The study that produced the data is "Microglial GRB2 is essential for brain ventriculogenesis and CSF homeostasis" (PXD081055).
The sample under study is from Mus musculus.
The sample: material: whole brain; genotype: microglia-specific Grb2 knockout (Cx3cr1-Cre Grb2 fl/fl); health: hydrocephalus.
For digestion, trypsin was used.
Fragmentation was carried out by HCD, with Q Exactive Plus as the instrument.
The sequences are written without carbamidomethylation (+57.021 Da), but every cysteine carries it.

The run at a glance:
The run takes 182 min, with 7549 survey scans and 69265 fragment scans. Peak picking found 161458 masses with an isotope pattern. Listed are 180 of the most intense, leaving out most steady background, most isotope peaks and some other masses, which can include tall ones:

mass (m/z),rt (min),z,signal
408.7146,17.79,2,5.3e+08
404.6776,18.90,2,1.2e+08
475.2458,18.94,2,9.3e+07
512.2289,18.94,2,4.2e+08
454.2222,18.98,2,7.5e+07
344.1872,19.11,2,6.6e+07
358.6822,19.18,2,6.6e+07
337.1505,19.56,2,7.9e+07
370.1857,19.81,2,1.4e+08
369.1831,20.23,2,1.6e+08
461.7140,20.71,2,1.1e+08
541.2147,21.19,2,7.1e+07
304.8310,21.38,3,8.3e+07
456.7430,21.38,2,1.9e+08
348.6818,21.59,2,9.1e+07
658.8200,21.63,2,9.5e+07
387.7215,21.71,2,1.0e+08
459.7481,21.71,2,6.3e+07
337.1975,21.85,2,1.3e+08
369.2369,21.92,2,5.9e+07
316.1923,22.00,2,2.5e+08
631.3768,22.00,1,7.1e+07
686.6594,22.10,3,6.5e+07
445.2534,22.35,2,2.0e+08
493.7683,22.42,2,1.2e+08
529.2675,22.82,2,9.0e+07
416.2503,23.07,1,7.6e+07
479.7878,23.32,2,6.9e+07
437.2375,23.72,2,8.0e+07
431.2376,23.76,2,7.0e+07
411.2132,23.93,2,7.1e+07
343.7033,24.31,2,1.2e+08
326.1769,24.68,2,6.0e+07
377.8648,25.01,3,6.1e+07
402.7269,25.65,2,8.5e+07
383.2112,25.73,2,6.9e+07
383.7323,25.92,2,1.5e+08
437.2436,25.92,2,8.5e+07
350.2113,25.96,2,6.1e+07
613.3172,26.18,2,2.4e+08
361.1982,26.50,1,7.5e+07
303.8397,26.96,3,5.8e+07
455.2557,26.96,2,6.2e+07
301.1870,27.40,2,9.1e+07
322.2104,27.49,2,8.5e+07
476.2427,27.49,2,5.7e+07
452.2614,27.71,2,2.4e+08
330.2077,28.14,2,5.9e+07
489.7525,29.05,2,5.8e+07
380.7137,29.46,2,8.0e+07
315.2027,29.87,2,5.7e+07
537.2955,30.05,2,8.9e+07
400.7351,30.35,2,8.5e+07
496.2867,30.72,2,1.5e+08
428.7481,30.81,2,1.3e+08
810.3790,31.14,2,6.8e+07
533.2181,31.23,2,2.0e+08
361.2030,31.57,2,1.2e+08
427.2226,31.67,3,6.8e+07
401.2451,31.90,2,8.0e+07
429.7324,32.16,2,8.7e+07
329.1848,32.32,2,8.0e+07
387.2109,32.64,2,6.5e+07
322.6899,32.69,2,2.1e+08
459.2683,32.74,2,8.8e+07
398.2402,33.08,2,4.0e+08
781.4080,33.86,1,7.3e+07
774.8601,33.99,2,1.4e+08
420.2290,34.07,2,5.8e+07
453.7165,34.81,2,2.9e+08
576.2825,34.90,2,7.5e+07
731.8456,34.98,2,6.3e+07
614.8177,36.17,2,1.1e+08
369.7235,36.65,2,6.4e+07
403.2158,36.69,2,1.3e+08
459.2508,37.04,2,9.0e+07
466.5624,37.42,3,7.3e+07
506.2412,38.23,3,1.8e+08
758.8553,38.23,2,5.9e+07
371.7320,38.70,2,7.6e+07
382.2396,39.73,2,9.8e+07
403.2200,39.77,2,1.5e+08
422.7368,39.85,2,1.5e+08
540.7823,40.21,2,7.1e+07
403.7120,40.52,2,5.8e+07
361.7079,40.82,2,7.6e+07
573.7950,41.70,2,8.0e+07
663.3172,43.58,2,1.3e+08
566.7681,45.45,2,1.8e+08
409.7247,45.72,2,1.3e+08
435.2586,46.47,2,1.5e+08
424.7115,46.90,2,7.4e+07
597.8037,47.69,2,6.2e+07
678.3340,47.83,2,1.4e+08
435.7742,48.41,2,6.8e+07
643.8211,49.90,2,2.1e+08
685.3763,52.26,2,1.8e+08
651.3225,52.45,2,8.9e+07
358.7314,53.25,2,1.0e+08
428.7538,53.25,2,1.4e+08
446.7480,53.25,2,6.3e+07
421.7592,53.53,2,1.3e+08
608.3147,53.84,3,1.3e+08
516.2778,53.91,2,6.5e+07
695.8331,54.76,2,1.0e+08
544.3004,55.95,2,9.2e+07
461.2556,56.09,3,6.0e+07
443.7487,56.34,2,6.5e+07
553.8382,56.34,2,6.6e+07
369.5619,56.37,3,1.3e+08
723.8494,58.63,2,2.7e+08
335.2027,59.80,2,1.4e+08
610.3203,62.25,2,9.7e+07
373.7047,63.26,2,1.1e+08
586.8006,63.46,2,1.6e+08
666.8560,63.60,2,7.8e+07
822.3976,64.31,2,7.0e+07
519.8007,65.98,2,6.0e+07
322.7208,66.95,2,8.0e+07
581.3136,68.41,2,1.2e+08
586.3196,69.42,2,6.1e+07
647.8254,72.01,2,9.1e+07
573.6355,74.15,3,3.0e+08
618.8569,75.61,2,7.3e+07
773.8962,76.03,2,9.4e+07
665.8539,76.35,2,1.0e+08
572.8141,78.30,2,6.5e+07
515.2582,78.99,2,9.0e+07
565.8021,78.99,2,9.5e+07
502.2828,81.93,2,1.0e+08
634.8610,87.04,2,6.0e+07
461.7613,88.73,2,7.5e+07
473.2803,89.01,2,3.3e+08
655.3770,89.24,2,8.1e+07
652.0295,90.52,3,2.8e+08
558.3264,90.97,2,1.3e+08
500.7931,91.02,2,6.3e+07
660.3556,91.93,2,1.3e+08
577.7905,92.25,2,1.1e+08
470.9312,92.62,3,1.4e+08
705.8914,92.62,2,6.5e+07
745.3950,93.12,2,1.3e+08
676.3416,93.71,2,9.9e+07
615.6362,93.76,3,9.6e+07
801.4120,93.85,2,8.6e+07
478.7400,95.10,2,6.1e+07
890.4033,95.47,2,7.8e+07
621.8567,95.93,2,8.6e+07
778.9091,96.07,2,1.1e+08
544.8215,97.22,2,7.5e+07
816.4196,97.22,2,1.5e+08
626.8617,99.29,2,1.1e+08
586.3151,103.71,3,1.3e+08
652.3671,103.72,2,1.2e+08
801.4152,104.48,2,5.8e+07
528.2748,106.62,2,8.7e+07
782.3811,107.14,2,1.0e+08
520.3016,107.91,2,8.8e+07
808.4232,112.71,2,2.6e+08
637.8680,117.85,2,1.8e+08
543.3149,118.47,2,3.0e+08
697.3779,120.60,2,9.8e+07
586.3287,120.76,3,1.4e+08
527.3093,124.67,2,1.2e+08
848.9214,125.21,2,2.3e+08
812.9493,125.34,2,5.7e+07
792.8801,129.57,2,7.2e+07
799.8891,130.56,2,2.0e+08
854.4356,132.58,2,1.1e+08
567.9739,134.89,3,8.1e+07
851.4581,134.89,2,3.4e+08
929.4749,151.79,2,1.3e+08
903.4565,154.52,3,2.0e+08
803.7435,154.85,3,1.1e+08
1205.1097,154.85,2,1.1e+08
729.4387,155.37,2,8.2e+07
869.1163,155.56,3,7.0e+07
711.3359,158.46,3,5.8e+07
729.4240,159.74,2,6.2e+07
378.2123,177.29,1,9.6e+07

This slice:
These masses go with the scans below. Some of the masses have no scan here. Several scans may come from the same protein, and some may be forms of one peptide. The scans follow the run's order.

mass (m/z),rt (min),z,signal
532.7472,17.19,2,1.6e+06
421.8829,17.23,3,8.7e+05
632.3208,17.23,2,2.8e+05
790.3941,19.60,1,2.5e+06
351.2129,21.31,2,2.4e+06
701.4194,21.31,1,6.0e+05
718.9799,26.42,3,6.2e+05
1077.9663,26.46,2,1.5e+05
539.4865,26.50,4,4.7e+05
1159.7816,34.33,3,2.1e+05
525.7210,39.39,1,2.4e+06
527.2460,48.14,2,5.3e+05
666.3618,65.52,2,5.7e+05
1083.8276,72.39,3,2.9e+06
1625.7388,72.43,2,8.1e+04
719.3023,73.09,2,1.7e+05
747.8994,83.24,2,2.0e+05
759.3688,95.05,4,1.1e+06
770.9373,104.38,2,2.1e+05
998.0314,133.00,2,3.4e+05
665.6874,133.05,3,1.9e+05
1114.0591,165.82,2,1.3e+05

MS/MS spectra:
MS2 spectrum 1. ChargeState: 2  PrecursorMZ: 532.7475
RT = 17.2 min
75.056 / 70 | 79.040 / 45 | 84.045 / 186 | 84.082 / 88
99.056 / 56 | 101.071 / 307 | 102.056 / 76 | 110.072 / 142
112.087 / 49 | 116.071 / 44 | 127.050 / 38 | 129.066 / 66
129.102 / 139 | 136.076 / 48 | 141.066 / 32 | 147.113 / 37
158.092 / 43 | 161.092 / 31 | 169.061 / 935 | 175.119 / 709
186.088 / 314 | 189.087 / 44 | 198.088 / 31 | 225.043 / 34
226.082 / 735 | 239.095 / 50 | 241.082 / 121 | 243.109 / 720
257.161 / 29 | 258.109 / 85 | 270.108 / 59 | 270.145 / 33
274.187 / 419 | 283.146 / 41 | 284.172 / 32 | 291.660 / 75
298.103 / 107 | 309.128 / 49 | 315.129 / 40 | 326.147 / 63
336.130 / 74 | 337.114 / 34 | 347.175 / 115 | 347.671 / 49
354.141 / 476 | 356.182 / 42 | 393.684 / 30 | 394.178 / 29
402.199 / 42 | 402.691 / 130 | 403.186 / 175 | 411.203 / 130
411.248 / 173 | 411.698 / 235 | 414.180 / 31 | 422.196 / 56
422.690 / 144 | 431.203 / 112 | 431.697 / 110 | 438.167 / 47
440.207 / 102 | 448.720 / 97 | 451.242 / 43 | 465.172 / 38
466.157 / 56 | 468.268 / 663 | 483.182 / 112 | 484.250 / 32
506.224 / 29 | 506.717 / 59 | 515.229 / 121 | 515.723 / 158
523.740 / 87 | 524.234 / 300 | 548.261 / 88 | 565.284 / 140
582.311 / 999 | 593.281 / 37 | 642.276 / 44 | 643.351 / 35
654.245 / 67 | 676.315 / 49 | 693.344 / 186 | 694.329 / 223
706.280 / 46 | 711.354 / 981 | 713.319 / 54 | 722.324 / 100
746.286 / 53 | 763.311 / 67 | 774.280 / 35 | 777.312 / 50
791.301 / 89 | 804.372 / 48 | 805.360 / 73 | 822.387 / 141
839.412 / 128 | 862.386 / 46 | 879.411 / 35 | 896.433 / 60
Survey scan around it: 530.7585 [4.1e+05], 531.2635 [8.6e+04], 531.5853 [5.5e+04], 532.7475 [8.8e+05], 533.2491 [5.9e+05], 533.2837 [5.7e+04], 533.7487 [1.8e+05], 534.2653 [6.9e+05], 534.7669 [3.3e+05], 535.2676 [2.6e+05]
Possible identities:
1) ANGQ(-nh3)ENGHVR - 55%
2) AN(-nh3)GQENGHVR - 15%
Same sequence; the site is what is uncertain.
Source protein: MARCKS-related protein (Marcksl1, P28667), if the peptide is right
Labelled peaks for the leading candidate: 84.05 imm E-H2O | 102.06 imm E | 110.07 imm H | 112.09 imm R-NH3 | 158.09 a(2) | 169.06 b(2)-NH3 | 175.12 y(1) | 186.09 b(2) | 226.08 b(3)-NH3 | 241.08 int(Q(-nh3)E) | 243.11 b(3) | 257.16 y(2)-NH3 | 274.19 y(2) | 283.15 y(5)-NH3²⁺ | 291.66 y(5)²⁺ | 298.10 int(GQ(-nh3)E) | 309.13 int(NGH) | 326.15 a(4) | 336.13 b(4)-H2O | 337.11 b(4)-NH3 | 347.18 y(6)-H2O²⁺ | 347.67 y(6)-NH3²⁺ | 354.14 b(4) | 356.18 y(6)²⁺ | 402.69 y(7)-H2O²⁺ | 403.19 y(7)-NH3²⁺ | 411.25 y(3) | 411.70 y(7)²⁺ | 431.20 y(8)-H2O²⁺ | 431.70 y(8)-NH3²⁺ | 440.21 y(8)²⁺ | 451.24 y(4)-NH3 | 465.17 b(5)-H2O | 466.16 b(5)-NH3 | 468.27 y(4) | 483.18 b(5) | 523.74 precursor-H2O²⁺ | 524.23 precursor-NH3²⁺ | 565.28 y(5)-NH3 | 582.31 y(5) | 654.25 b(7) | 693.34 y(6)-H2O | 694.33 y(6)-NH3 | 711.35 y(6) | 763.31 a(8) | 774.28 b(8)-NH3 | 791.30 b(8) | 804.37 y(7)-H2O | 805.36 y(7)-NH3 | 822.39 y(7) | 862.39 y(8)-NH3 | 879.41 y(8)

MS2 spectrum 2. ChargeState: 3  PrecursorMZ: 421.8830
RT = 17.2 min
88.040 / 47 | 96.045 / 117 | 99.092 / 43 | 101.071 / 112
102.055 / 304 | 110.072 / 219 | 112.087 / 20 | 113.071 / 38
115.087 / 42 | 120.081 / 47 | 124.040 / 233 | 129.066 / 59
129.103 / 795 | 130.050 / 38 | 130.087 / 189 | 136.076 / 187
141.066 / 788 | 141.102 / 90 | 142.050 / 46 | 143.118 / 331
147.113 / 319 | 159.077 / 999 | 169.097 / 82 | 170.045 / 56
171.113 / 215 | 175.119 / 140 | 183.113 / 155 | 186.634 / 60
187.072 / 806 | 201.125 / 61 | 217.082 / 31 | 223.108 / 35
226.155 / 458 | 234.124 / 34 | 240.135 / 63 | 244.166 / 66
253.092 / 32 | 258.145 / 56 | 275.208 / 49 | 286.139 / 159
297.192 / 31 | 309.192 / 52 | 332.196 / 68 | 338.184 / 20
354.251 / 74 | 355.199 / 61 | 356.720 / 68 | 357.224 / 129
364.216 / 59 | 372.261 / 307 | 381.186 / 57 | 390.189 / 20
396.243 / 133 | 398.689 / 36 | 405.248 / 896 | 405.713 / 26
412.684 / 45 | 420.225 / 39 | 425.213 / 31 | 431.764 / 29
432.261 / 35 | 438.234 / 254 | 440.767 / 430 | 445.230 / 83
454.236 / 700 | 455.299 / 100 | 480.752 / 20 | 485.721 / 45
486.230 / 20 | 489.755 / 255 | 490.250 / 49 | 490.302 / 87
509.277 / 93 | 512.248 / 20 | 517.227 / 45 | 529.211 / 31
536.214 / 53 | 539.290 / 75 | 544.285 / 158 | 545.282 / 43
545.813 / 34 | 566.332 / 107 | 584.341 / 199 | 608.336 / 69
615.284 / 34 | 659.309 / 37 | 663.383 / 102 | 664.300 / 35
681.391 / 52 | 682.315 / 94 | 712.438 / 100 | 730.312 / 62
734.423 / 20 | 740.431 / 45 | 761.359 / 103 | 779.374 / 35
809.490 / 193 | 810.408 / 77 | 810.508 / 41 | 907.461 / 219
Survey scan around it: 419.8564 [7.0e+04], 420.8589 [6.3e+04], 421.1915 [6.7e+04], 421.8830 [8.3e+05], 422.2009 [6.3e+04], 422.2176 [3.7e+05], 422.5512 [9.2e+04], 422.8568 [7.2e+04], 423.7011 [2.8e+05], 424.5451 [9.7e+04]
Possible identities:
1) GEVAPKET(ph)PKK - 98%
Source protein: MARCKS-related protein (Marcksl1, P28667)
Labelled peaks: 102.06 imm E | 129.10 y(1)-H2O | 130.09 y(1)-NH3 | 141.10 int(AP-CO) | 143.12 int(VA-CO) | 147.11 y(1) | 159.08 a(2) | 169.10 int(AP) | 171.11 int(VA) | 186.63 y(3)²⁺ | 187.07 b(2) | 226.16 int(PK) | 258.15 a(3) | 275.21 y(2) | 286.14 b(3) | 297.19 int(APK) | 354.25 y(3)-H2O | 355.20 int(PKE) | 356.72 y(6)-H3PO4²⁺ | 372.26 y(3) | 405.25 y(7)-H3PO4²⁺ | 405.71 y(6)²⁺ | 440.77 y(8)-H3PO4²⁺ | 445.23 y(7)-H2O²⁺ | 454.24 b(5) | 455.30 y(4)-H3PO4 | 480.75 y(8)-H2O²⁺ | 489.76 y(8)²⁺ | 490.30 y(9)-H3PO4²⁺ | 536.21 int(PKET(ph)) | 539.29 y(9)²⁺ | 584.34 y(5)-H3PO4 | 664.30 y(5)-H2O | 682.32 y(5) | 712.44 y(6)-H3PO4 | 761.36 int(PKET(ph)PK) | 809.49 y(7)-H3PO4 | 810.41 y(6) | 907.46 y(7)

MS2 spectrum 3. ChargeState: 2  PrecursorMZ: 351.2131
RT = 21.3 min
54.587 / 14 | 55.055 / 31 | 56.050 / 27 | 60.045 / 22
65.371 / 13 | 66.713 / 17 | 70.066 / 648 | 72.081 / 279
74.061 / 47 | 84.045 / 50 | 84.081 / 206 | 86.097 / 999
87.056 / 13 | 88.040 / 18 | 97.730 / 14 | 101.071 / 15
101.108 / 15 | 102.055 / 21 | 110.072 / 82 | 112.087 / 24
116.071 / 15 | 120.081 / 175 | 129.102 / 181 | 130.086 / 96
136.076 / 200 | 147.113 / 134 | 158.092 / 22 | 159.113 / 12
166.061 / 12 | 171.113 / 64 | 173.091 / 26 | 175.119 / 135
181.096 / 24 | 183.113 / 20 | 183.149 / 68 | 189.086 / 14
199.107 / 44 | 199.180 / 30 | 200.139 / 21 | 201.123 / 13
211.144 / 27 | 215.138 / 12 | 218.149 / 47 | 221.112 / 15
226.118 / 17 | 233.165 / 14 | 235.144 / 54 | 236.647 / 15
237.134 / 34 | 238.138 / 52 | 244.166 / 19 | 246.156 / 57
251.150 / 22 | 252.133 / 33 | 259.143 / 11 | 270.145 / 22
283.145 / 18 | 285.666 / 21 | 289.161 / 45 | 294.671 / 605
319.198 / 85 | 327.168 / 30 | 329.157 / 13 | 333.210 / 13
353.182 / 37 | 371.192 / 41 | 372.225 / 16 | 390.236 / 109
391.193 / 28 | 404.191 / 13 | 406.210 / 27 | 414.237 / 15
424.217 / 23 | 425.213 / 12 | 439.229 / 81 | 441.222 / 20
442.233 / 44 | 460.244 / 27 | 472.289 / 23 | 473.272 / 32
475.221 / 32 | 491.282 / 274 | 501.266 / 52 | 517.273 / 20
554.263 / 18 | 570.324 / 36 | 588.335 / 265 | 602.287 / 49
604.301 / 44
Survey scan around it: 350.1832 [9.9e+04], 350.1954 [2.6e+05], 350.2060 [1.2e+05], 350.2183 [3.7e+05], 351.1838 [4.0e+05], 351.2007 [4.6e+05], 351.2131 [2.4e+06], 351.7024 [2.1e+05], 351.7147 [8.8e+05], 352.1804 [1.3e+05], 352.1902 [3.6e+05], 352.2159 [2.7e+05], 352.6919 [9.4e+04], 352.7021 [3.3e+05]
Possible identities:
1) LPTATAK - 99%
Source protein: A-type potassium channel modulatory protein DPP6 (Dpp6, Q9Z218)
Labelled peaks: 70.07 imm P | 74.06 imm T | 84.08 imm K-NH3 | 86.10 imm L/I | 101.11 imm K | 129.10 y(1)-H2O | 130.09 y(1)-NH3 | 147.11 y(1) | 171.11 int(PT-CO) | 173.09 int(TA) | 181.10 int(PT-H2O) | 183.15 a(2) | 199.11 int(PT) | 200.14 y(2)-H2O | 201.12 y(2)-NH3 | 211.14 b(2) | 218.15 y(2) | 252.13 int(PTA-H2O) | 270.15 int(PTA) | 285.67 y(6)-H2O²⁺ | 294.67 y(6)²⁺ | 319.20 y(3) | 371.19 int(PTAT) | 372.23 y(4)-H2O | 390.24 y(4) | 473.27 y(5)-H2O | 491.28 y(5) | 570.32 y(6)-H2O | 588.34 y(6)

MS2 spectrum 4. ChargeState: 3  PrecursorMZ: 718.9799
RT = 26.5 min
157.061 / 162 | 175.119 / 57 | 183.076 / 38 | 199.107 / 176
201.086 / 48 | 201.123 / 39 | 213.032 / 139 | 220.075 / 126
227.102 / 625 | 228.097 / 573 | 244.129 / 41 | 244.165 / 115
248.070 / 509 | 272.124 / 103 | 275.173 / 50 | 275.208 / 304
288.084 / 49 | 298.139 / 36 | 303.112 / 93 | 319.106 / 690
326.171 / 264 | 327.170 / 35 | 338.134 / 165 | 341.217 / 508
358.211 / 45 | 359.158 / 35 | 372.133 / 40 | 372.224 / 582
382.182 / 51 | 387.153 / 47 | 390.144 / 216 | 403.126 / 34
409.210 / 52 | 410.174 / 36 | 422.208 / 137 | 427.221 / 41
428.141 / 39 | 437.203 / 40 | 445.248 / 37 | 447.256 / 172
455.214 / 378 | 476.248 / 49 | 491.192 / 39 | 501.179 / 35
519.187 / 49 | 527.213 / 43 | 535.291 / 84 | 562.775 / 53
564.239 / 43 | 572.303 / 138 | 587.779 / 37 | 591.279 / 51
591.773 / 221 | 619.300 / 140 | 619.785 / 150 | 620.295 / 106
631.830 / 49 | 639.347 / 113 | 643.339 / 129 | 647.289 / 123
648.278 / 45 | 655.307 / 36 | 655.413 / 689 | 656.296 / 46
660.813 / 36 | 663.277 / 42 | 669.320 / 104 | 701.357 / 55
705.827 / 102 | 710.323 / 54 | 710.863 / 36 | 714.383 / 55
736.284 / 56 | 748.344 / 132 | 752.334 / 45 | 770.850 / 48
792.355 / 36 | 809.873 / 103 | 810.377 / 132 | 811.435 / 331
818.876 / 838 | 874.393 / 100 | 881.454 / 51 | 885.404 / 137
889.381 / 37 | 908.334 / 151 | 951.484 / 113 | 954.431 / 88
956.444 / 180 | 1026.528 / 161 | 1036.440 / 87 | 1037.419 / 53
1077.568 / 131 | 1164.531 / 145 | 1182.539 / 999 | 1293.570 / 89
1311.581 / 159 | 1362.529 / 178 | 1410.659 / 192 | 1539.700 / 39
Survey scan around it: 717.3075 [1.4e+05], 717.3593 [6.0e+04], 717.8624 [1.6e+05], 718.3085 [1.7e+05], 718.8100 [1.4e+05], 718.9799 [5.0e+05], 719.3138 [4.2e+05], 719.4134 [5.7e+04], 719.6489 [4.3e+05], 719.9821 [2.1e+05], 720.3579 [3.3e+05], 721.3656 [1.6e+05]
Possible identities:
1) SCAAEPEVEPEAHEGDGDKK - 99%
Source protein: Hepatoma-derived growth factor (Hdgf, P51859)
Labelled peaks: 183.08 int(AE-H2O) | 199.11 int(EP-CO) | 201.09 int(AE) | 220.08 a(2) | 227.10 int(EP) | 244.13 int(DK) | 248.07 b(2) | 272.12 int(AAE) | 275.21 y(2) | 288.08 int(DGD) | 298.14 int(AEP) | 303.11 int(CAA) | 319.11 b(3) | 326.17 int(PEV) | 372.13 b(4)-H2O | 372.22 y(3)-H2O | 390.14 b(4) | 447.26 y(4) | 455.21 int(EPEV) | 491.19 a(5) | 501.18 b(5)-H2O | 519.19 b(5) | 564.24 int(PEAHE) | 591.77 y(11)²⁺ | 619.30 y(6) | 647.29 y(12)-H2O²⁺ | 656.30 y(12)²⁺ | 705.83 y(13)²⁺ | 748.34 y(7) | 809.87 y(15)-H2O²⁺ | 810.38 y(15)-H2O²⁺ 13C | 818.88 y(15)²⁺ | 874.39 y(16)-H2O²⁺ | 885.40 y(8) | 954.43 y(18)²⁺ | 956.44 y(9) | 1164.53 y(11)-H2O | 1182.54 y(11) | 1293.57 y(12)-H2O | 1311.58 y(12) | 1410.66 y(13) | 1539.70 y(14)

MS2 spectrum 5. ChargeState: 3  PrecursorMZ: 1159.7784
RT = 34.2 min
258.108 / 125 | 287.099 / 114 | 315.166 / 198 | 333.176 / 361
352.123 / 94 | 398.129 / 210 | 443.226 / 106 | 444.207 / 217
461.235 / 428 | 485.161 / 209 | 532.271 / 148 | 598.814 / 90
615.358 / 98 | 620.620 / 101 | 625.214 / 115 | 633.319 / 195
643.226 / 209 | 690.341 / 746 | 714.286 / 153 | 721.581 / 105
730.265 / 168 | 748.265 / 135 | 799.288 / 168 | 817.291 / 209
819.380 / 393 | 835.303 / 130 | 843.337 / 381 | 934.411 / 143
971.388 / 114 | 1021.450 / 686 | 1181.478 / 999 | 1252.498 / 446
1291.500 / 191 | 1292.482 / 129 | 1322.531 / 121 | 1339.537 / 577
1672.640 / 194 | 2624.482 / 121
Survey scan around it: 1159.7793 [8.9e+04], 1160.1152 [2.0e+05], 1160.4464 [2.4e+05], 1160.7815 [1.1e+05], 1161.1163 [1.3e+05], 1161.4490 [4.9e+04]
Possible identities:
1) EGGGDSSASSPTEEEQEQGEM(ox)SACSDEGTAQEGK - 90%
Source protein: MARCKS-related protein (Marcksl1, P28667)
Labelled peaks: 258.11 int(EQ) | 287.10 int(GGGD) | 315.17 y(3)-H2O | 333.18 y(3) | 398.13 b(5)-H2O | 443.23 y(4)-H2O | 444.21 y(4)-NH3 | 461.24 y(4) | 485.16 b(6)-H2O | 532.27 y(5) | 633.32 y(6) | 643.23 b(8)-H2O | 690.34 y(7) | 730.27 b(9)-H2O | 748.27 b(9) | 817.29 b(10)-H2O | 819.38 y(8) | 835.30 b(10) | 934.41 y(9) | 1021.45 y(10) | 1181.48 y(11) | 1252.50 y(12) | 1291.50 b(14) | 1339.54 y(13) | 1672.64 y(16)

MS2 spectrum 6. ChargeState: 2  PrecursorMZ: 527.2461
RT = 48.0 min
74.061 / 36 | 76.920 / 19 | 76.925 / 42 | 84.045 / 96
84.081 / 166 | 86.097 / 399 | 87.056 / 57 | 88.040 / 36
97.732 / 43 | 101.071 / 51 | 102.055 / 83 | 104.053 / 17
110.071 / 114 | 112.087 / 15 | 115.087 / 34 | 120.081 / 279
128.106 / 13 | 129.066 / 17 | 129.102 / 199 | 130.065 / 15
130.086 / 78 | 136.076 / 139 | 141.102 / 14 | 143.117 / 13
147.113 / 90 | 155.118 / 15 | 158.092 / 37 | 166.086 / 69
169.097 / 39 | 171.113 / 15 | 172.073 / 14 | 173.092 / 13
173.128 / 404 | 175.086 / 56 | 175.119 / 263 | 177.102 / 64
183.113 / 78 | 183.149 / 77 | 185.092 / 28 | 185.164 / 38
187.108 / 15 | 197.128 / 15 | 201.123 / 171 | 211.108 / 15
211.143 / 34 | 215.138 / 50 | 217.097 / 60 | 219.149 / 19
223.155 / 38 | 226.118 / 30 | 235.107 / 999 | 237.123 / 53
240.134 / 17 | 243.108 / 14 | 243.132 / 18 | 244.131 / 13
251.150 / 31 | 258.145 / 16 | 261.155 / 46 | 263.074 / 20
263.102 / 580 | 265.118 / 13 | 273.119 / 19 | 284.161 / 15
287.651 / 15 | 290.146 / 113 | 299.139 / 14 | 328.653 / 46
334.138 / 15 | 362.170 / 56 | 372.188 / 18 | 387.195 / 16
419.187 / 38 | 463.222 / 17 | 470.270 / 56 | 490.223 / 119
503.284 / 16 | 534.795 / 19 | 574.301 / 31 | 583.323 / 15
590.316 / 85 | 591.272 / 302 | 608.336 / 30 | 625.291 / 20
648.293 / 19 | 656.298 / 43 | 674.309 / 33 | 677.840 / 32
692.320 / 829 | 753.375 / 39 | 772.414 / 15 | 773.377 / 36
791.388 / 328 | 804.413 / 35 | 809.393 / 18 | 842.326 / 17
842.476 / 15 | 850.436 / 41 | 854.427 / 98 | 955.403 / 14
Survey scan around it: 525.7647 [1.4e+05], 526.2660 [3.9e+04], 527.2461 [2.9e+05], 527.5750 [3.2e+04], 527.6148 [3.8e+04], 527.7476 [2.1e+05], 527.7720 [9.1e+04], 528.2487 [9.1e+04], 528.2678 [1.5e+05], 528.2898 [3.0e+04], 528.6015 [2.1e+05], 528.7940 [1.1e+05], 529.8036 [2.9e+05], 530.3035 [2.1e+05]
Possible identities:
1) DFVTTAEDR - 99%
Source protein: Phospholipase A-2-activating protein (Plaa, P27612)
Labelled peaks: 74.06 imm T | 84.05 imm E-H2O | 88.04 a(1) | 102.06 imm E | 112.09 imm R-NH3 | 120.08 imm F | 158.09 y(1)-NH3 | 173.09 int(TA) | 173.13 int(VT-CO) | 175.12 y(1) | 183.11 int(VT-H2O) | 201.12 int(VT) | 235.11 a(2) | 263.10 b(2) | 273.12 y(2)-NH3 | 290.15 y(2) | 362.17 b(3) | 387.20 y(7)-H2O²⁺ | 419.19 y(3) | 463.22 b(4) | 490.22 y(4) | 591.27 y(5) | 674.31 y(6)-H2O | 692.32 y(6) | 773.38 y(7)-H2O | 791.39 y(7)

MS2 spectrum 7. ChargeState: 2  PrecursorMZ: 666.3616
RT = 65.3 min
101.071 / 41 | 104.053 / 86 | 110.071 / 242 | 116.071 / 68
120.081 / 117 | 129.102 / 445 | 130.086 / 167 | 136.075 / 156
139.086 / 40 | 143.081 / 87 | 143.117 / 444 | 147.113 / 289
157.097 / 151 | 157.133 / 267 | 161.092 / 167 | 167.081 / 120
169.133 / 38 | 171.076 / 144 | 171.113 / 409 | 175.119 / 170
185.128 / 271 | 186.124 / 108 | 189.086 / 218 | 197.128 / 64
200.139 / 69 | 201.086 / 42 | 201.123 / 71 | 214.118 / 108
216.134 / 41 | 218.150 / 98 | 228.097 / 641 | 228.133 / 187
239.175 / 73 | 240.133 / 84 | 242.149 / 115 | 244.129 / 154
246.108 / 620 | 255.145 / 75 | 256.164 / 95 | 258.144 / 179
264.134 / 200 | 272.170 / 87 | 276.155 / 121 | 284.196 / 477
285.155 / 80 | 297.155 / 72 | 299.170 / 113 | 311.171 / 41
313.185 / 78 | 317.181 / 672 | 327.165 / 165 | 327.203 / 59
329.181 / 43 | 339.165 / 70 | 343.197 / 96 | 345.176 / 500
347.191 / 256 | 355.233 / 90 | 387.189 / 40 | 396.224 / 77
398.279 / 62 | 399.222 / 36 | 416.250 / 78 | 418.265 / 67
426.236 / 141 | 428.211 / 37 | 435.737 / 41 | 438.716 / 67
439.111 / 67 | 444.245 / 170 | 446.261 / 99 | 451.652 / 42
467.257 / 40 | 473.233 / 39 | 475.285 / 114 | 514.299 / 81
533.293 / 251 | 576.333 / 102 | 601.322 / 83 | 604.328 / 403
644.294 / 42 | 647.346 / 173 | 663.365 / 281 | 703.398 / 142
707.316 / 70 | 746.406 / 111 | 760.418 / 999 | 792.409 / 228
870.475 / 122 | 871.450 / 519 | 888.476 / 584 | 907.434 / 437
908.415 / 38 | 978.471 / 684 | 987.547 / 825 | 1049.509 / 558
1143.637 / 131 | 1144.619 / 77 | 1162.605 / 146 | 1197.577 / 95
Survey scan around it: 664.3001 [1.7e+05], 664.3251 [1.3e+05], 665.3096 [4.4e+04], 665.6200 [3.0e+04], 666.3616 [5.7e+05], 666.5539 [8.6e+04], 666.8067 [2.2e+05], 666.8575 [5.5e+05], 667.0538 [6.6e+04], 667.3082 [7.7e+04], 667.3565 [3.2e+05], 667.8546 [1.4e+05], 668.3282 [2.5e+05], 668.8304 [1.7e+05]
Possible identities:
1) TSGVVQGVASVAEK - 99%
Source protein: Beta-synuclein (Sncb, Q91ZZ3)
Labelled peaks: 101.07 imm Q | 129.10 y(1)-H2O | 130.09 y(1)-NH3 | 143.12 int(VA-CO) | 147.11 y(1) | 157.10 int(GV) | 161.09 a(2) | 171.08 b(2)-H2O | 171.11 int(VA) | 189.09 b(2) | 200.14 int(VQ-CO) | 201.09 int(AE) | 228.10 b(3)-H2O | 228.13 int(VQ) | 244.13 int(SGV) | 246.11 b(3) | 256.16 int(GVV) | 258.14 y(2)-H2O | 276.16 y(2) | 285.16 int(VQG) | 317.18 a(4) | 327.17 b(4)-H2O | 327.20 int(VVQ) | 329.18 y(3)-H2O | 343.20 y(7)-H2O²⁺ | 345.18 b(4) | 347.19 y(3) | 387.19 int(SVAE) | 416.25 a(5) | 426.24 b(5)-H2O | 435.74 y(9)-H2O²⁺ | 444.25 b(5) | 446.26 y(4) | 533.29 y(5) | 604.33 y(6) | 703.40 y(7) | 760.42 y(8) | 871.45 y(9)-NH3 | 888.48 y(9) | 987.55 y(10) | 1143.64 y(12)

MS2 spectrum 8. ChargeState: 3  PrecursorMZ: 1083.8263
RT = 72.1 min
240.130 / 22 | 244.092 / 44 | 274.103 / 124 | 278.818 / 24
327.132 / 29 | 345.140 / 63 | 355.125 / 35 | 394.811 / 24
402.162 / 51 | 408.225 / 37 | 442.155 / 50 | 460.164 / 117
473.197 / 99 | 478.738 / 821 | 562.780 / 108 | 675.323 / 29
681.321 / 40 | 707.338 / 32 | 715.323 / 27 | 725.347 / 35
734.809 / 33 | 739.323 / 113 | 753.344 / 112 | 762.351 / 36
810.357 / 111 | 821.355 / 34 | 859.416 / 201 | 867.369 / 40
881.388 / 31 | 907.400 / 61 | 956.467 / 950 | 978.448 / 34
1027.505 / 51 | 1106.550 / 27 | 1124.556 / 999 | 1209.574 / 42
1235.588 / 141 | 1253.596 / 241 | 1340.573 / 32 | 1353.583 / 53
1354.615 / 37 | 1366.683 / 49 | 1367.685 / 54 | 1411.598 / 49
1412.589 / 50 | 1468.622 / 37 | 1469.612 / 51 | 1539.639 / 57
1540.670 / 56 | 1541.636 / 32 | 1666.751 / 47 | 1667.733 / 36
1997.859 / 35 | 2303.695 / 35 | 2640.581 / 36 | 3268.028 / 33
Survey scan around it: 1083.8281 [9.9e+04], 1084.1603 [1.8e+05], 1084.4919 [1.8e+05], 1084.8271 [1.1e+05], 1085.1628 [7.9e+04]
Possible identities:
1) GEGESPPVNGTDEAAGATGDAIEPAPPSQEAEAK - 90%
Source protein: MARCKS-related protein (Marcksl1, P28667)
Labelled peaks: 244.09 b(3) | 274.10 int(GES) | 327.13 int(SQE-H2O) | 345.14 int(SQE) | 355.13 b(4)-H2O | 408.23 int(PPVN) | 442.16 b(5)-H2O | 460.16 b(5) | 478.74 y(9)²⁺ | 562.78 y(11)²⁺ | 675.32 y(6) | 725.35 a(8) | 753.34 b(8) | 762.35 y(7) | 859.42 y(8) | 867.37 b(9) | 956.47 y(9) | 1027.51 y(10) | 1106.55 y(11)-H2O | 1124.56 y(11) | 1235.59 y(12)-H2O | 1253.60 y(12) | 1340.57 b(14) | 1366.68 y(13) | 1367.69 y(13) 13C | 1411.60 b(15) | 1412.59 b(15) 13C | 1468.62 b(16) | 1539.64 b(17)

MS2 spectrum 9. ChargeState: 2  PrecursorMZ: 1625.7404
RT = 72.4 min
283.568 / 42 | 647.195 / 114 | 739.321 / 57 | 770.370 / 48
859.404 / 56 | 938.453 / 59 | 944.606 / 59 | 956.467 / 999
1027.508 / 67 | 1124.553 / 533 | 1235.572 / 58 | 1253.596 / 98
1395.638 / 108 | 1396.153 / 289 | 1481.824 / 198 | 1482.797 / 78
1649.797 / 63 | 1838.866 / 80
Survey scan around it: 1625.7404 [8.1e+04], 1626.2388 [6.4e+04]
Possible identities:
1) GEGESPPVNGTDEAAGATGDAIEPAPPSQEAEAK picked at isotope +1 - 45%
2) GEGESPPVN(deam)GTDEAAGATGDAIEPAPPSQEAEAK - 15%
Either deamidation, or the instrument picked a heavier isotope.
Source protein: MARCKS-related protein (Marcksl1, P28667), if the peptide is right
Labelled peaks for the leading candidate: 859.40 y(8) | 938.45 y(9)-H2O | 956.47 y(9) | 1027.51 y(10) | 1124.55 y(11) | 1235.57 y(12)-H2O | 1253.60 y(12) | 1395.64 y(29)²⁺ | 1838.87 y(19)

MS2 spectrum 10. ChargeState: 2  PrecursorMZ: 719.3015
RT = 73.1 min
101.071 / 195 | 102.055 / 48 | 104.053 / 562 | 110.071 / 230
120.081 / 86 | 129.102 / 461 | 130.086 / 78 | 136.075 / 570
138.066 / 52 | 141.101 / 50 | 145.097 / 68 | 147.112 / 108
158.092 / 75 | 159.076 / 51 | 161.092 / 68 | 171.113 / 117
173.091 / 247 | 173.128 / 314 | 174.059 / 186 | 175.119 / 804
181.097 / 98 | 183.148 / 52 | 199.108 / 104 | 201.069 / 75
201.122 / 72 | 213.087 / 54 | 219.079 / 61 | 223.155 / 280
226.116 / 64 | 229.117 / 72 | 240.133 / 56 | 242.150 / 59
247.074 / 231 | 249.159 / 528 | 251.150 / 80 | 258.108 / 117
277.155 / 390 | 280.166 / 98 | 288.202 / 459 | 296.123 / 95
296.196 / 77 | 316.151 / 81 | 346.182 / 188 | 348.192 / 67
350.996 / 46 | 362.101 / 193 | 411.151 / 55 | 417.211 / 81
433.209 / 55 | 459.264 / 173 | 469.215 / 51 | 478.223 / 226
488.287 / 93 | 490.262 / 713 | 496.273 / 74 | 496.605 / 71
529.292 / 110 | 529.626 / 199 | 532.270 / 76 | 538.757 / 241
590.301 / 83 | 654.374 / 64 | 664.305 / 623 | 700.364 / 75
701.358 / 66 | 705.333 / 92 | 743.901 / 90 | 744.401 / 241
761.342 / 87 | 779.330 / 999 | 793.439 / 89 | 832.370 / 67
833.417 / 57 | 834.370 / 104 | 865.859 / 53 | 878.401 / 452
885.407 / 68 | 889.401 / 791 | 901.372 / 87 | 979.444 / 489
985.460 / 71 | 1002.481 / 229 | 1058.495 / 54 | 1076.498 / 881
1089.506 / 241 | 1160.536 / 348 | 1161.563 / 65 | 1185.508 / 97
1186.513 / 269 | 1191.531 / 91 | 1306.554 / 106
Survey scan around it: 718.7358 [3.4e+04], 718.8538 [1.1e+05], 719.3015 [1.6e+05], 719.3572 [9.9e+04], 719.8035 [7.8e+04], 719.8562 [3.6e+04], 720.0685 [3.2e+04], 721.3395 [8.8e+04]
Possible identities:
1) MDDPTVDWSSER - 99%
Source protein: Eukaryotic peptide chain release factor GTP-binding subunit ERF3B (Gspt2, Q149F3)
Labelled peaks: 102.06 imm E | 104.05 imm M | 158.09 y(1)-NH3 | 175.12 y(1) | 219.08 a(2) | 247.07 b(2) | 316.15 int(TVD) | 362.10 b(3) | 478.22 y(4) | 538.76 y(9)²⁺ | 664.31 y(5) | 779.33 y(6) | 878.40 y(7) | 979.44 y(8) | 1058.50 y(9)-H2O | 1076.50 y(9) | 1191.53 y(10) | 1306.55 y(11)

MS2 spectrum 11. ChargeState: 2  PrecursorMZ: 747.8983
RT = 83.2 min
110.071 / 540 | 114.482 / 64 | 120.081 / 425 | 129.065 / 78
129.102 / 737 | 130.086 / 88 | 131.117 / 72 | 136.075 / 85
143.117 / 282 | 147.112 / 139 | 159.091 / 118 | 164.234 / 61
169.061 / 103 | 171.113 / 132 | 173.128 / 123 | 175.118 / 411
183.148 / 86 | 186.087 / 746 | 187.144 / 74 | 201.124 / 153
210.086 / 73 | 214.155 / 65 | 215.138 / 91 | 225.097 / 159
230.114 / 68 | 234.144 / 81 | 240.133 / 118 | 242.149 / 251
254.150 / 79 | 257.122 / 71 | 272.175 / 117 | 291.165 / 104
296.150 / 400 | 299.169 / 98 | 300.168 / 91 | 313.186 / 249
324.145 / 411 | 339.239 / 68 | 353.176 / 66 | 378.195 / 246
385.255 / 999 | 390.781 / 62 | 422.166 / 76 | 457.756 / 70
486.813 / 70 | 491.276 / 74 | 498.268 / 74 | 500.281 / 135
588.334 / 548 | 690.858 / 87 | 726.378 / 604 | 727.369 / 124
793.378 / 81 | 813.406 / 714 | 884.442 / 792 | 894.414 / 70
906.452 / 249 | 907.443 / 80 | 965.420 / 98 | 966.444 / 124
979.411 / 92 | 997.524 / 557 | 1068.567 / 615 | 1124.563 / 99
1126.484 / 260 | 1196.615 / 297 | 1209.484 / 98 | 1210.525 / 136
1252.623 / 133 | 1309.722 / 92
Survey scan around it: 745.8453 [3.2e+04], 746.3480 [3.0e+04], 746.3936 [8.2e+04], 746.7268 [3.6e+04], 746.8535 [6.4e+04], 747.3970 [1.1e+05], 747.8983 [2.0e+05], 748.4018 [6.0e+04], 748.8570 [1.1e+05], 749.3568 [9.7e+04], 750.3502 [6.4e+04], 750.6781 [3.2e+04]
Possible identities:
1) GQIQALASPEDPIR - 99%
Source protein: T-complex protein 11-like protein 1 (Tcp11l1, Q8BTG3)
Labelled peaks: 169.06 b(2)-NH3 | 175.12 y(1) | 186.09 b(2) | 214.16 int(QI-CO) | 242.15 int(QI) | 299.17 b(3) | 313.19 int(IQA) | 385.26 y(3) | 498.27 b(5) | 500.28 y(4) | 726.38 y(6) | 813.41 y(7) | 884.44 y(8) | 997.52 y(9) | 1068.57 y(10) | 1196.62 y(11) | 1309.72 y(12)

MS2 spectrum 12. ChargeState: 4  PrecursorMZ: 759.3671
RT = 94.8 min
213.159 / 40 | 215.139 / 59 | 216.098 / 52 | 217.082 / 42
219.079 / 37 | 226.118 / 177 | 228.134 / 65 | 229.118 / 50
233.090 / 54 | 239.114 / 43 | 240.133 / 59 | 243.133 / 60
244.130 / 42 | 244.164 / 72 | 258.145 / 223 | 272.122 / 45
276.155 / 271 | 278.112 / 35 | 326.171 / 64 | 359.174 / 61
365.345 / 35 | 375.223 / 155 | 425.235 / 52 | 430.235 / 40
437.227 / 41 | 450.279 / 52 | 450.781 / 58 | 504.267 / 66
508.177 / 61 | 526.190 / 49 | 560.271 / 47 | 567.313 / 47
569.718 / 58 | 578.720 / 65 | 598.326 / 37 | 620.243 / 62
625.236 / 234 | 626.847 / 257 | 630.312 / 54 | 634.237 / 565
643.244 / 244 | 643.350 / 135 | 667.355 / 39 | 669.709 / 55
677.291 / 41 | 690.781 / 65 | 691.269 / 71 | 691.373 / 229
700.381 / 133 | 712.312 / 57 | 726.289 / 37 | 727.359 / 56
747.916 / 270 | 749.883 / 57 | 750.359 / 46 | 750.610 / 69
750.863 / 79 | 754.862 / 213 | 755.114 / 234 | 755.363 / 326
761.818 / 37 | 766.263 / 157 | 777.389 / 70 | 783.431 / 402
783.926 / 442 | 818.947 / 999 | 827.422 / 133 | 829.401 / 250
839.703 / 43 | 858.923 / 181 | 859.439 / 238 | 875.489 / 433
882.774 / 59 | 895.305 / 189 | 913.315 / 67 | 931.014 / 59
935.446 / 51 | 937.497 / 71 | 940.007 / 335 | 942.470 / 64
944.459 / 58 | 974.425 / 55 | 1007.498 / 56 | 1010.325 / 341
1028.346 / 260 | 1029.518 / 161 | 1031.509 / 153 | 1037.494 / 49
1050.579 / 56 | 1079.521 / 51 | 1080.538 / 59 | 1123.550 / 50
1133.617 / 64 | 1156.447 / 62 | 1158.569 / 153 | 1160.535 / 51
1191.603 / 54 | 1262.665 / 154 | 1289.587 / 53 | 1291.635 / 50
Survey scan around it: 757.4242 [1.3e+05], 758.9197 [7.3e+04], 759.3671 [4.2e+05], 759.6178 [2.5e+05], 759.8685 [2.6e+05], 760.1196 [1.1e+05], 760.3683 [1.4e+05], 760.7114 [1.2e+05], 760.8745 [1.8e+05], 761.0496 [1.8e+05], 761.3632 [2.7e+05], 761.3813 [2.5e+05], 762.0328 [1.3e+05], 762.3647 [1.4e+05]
Possible identities:
1) ESGDHEEEDKEIAALEGERPLPVEVEK - 99%
Source protein: Hepatoma-derived growth factor (Hdgf, P51859)
Labelled peaks: 215.14 int(EI-CO) | 217.08 b(2) | 229.12 int(VE) | 243.13 int(EI) | 244.13 int(DK) | 258.15 y(2)-H2O | 276.16 y(2) | 326.17 int(PVE) | 375.22 y(3) | 504.27 y(4) | 508.18 b(5)-H2O | 526.19 b(5) | 569.72 b(10)-H2O²⁺ | 578.72 b(10)²⁺ | 626.85 y(11)²⁺ | 634.24 b(11)-H2O²⁺ | 643.24 b(11)²⁺ | 669.71 y(18)³⁺ | 690.78 b(12)-H2O²⁺ | 691.27 b(12)-NH3²⁺ | 691.37 y(12)²⁺ | 700.38 y(6) | 747.92 y(13)²⁺ | 754.86 precursor-H2O⁴⁺ | 755.11 precursor-NH3⁴⁺ | 755.36 precursor-NH3⁴⁺ 13C | 761.82 b(14)-H2O²⁺ | 766.26 b(7)-H2O | 783.43 y(14)²⁺ | 783.93 y(14)²⁺ 13C | 818.95 y(15)²⁺ | 875.49 y(16)²⁺ | 882.77 y(23)³⁺ | 895.31 b(8)-H2O | 913.32 b(8) | 931.01 y(17)-H2O²⁺ | 940.01 y(17)²⁺ | 1010.33 b(9)-H2O | 1028.35 b(9) | 1156.45 b(10)

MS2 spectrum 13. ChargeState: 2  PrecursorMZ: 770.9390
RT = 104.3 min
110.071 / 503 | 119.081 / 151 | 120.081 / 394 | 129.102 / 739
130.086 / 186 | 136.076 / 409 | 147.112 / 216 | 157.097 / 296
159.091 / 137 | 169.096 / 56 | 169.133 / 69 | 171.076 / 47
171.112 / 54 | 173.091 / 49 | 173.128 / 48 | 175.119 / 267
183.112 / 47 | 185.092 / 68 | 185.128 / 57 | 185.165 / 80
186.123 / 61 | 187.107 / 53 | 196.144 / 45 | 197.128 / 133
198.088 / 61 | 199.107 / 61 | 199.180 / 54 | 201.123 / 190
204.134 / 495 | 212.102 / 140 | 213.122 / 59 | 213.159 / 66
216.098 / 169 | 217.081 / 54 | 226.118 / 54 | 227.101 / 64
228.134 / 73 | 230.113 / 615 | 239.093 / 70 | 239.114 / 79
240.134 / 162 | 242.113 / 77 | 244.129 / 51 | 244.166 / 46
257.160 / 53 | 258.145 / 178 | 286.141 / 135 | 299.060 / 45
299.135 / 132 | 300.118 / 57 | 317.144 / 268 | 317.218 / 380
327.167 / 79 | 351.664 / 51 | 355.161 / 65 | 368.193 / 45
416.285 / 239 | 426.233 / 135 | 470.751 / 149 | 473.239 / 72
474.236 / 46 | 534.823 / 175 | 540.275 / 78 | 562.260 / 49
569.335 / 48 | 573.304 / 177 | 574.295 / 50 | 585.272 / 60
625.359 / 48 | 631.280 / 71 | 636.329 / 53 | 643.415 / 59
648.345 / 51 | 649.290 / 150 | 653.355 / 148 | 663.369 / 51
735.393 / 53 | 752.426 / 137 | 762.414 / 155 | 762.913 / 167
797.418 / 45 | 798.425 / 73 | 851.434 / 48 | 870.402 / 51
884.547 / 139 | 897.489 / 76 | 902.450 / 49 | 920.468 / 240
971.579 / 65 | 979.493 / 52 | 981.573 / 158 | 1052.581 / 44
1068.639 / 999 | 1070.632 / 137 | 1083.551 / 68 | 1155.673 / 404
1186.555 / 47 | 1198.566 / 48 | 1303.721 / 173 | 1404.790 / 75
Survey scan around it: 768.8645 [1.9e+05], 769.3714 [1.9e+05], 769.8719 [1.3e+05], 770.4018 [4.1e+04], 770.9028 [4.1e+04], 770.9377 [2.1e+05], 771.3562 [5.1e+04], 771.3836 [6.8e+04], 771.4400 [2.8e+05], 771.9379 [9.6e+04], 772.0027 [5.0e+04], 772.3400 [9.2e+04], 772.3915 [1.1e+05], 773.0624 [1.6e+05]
Possible identities:
1) GVTQSPSLQNLVLGK - 99%
Source protein: Elongation factor Ts, mitochondrial (Tsfm, Q9CZR8)
Labelled peaks: 129.10 a(2) | 130.09 y(1)-NH3 | 147.11 y(1) | 157.10 b(2) | 186.12 y(2)-H2O | 187.11 y(2)-NH3 | 204.13 y(2) | 240.13 b(3)-H2O | 258.15 b(3) | 299.14 int(TQS-H2O) | 317.14 int(TQS) | 317.22 y(3) | 368.19 b(4)-H2O | 416.29 y(4) | 426.23 int(PSLQ) | 473.24 b(5) | 534.82 y(10)²⁺ | 540.28 int(PSLQN) | 569.34 y(11)-H2O²⁺ | 643.42 y(6) | 884.55 y(8) | 971.58 y(9) | 1068.64 y(10) | 1155.67 y(11)

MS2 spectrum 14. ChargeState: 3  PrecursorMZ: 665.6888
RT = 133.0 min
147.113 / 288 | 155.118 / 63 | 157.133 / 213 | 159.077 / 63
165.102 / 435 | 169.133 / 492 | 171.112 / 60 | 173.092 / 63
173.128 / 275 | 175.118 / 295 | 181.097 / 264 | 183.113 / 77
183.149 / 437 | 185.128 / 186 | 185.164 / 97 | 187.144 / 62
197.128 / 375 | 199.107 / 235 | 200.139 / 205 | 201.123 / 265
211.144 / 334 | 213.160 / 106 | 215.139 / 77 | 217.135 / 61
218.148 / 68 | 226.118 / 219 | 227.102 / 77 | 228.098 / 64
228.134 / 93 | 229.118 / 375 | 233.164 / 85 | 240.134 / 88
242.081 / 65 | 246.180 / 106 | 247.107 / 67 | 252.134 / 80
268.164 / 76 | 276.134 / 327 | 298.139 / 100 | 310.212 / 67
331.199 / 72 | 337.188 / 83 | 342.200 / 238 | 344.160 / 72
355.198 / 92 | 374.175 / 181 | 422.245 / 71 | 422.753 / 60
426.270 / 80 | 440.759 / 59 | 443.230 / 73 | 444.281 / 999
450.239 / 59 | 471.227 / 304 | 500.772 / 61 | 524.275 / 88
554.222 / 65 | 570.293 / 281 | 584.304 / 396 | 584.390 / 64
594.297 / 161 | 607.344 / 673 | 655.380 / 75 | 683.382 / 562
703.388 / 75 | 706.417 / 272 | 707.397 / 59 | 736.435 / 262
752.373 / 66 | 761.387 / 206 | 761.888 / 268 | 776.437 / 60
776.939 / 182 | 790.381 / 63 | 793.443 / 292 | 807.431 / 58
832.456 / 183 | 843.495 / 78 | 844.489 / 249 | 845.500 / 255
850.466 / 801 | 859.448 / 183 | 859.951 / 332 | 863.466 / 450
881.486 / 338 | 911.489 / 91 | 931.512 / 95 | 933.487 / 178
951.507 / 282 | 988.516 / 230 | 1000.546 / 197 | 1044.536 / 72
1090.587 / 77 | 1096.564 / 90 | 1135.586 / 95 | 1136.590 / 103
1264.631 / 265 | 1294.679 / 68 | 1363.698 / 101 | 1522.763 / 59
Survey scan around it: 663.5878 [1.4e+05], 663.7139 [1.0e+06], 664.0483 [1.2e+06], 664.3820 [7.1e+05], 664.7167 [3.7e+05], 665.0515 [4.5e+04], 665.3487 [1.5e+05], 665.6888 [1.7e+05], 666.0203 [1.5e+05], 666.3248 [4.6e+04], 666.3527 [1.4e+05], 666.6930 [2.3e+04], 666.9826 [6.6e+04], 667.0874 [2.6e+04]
Possible identities:
1) VPLMELPTYTGSVYPTVK - 99%
Source protein: A-type potassium channel modulatory protein DPP6 (Dpp6, Q9Z218)
Labelled peaks: 147.11 y(1) | 169.13 a(2) | 197.13 b(2) | 246.18 y(2) | 310.21 b(3) | 374.18 int(LME) | 426.27 y(4)-H2O | 444.28 y(4) | 471.23 int(PLME) | 570.29 b(5) | 607.34 y(5) | 655.38 a(6) | 683.38 b(6) | 706.42 y(6) | 793.44 y(7) | 832.46 y(8)-H2O | 850.47 y(8) | 863.47 b(8)-H2O | 881.49 b(8) | 951.51 y(9) | 1044.54 b(9) | 1096.56 y(10)-H2O | 1294.68 y(12)-H2O

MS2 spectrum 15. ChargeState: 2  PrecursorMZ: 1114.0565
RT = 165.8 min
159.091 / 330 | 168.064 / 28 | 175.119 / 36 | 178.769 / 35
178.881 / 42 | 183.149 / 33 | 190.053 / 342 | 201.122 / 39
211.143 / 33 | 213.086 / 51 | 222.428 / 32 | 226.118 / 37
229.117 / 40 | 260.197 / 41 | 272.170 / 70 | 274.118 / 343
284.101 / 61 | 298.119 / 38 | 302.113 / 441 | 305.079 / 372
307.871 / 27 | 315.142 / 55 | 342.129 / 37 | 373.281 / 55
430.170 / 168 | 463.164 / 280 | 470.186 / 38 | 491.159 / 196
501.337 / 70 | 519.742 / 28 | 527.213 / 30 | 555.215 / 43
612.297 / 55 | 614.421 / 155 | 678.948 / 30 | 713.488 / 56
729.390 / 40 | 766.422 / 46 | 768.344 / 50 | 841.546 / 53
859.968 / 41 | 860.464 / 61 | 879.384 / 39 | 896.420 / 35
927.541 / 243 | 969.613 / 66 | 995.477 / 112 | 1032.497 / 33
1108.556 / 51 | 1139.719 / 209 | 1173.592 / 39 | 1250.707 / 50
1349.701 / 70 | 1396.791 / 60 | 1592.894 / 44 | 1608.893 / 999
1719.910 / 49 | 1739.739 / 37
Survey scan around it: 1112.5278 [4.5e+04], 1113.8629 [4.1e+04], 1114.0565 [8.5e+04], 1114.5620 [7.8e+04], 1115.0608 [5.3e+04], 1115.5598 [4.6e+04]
Possible identities:
1) (ac)-M(ox)DWQPDEQGLQQVLQLLK - 99%
Source protein: Transportin-2 (Tnpo2, Q99LG2)
Labelled peaks: 159.09 imm W | 190.05 b(1) | 213.09 int(PD) | 226.12 int(QP) | 260.20 y(2) | 274.12 int(DW-CO) | 302.11 int(DW) | 305.08 b(2) | 315.14 int(WQ) | 342.13 int(PDE) | 373.28 y(3) | 430.17 int(DWQ) | 463.16 a(3) | 470.19 int(QPDE) | 491.16 b(3) | 501.34 y(4) | 555.22 b(4)-CH4SO | 614.42 y(5) | 713.49 y(6) | 841.55 y(7) | 859.97 y(15)-H2O²⁺ | 860.46 y(15)-NH3²⁺ | 969.61 y(8) | 1139.72 y(10) | 1608.89 y(14) | 1719.91 y(15)-NH3

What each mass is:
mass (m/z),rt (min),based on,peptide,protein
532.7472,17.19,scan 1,ANGQ(-nh3)ENGHVR (uncertain),"Marcksl1, if the peptide is right"
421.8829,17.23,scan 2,GEVAPKET(ph)PKK,Marcksl1
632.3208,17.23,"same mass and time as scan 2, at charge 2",GEVAPKET(ph)PKK,Marcksl1
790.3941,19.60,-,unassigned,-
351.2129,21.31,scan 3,LPTATAK,Dpp6
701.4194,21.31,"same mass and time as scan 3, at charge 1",LPTATAK,Dpp6
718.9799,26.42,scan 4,SCAAEPEVEPEAHEGDGDKK,Hdgf
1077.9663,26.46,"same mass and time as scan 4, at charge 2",SCAAEPEVEPEAHEGDGDKK,Hdgf
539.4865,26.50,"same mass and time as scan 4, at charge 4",SCAAEPEVEPEAHEGDGDKK,Hdgf
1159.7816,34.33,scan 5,EGGGDSSASSPTEEEQEQGEM(ox)SACSDEGTAQEGK,Marcksl1
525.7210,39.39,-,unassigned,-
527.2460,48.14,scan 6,DFVTTAEDR,Plaa
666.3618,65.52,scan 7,TSGVVQGVASVAEK,Sncb
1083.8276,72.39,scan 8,GEGESPPVNGTDEAAGATGDAIEPAPPSQEAEAK,Marcksl1
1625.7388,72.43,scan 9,GEGESPPVNGTDEAAGATGDAIEPAPPSQEAEAK picked at isotope +1 (only a guess),"Marcksl1, if the peptide is right"
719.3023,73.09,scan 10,MDDPTVDWSSER,Gspt2
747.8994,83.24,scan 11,GQIQALASPEDPIR,Tcp11l1
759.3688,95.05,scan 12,ESGDHEEEDKEIAALEGERPLPVEVEK,Hdgf
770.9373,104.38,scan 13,GVTQSPSLQNLVLGK,Tsfm
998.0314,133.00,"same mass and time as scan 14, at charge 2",VPLMELPTYTGSVYPTVK,Dpp6
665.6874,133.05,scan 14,VPLMELPTYTGSVYPTVK,Dpp6
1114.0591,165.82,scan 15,(ac)-M(ox)DWQPDEQGLQQVLQLLK,Tnpo2

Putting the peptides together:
- Scans 2, 5 and 8: 3 peptides of MARCKS-related protein (Marcksl1, P28667). These scans cover residues 44-88 and 111-144 of its 200 residues. Scans 1 and 9 may belong here too.
- Scans 3 and 14: 2 peptides of A-type potassium channel modulatory protein DPP6 (Dpp6, Q9Z218). These scans cover residues 262-279 and 792-798 of its 804 residues.
- Scans 4 and 12: 2 peptides of Hepatoma-derived growth factor (Hdgf, P51859). These scans cover residues 107-126 and 171-197 of its 237 residues.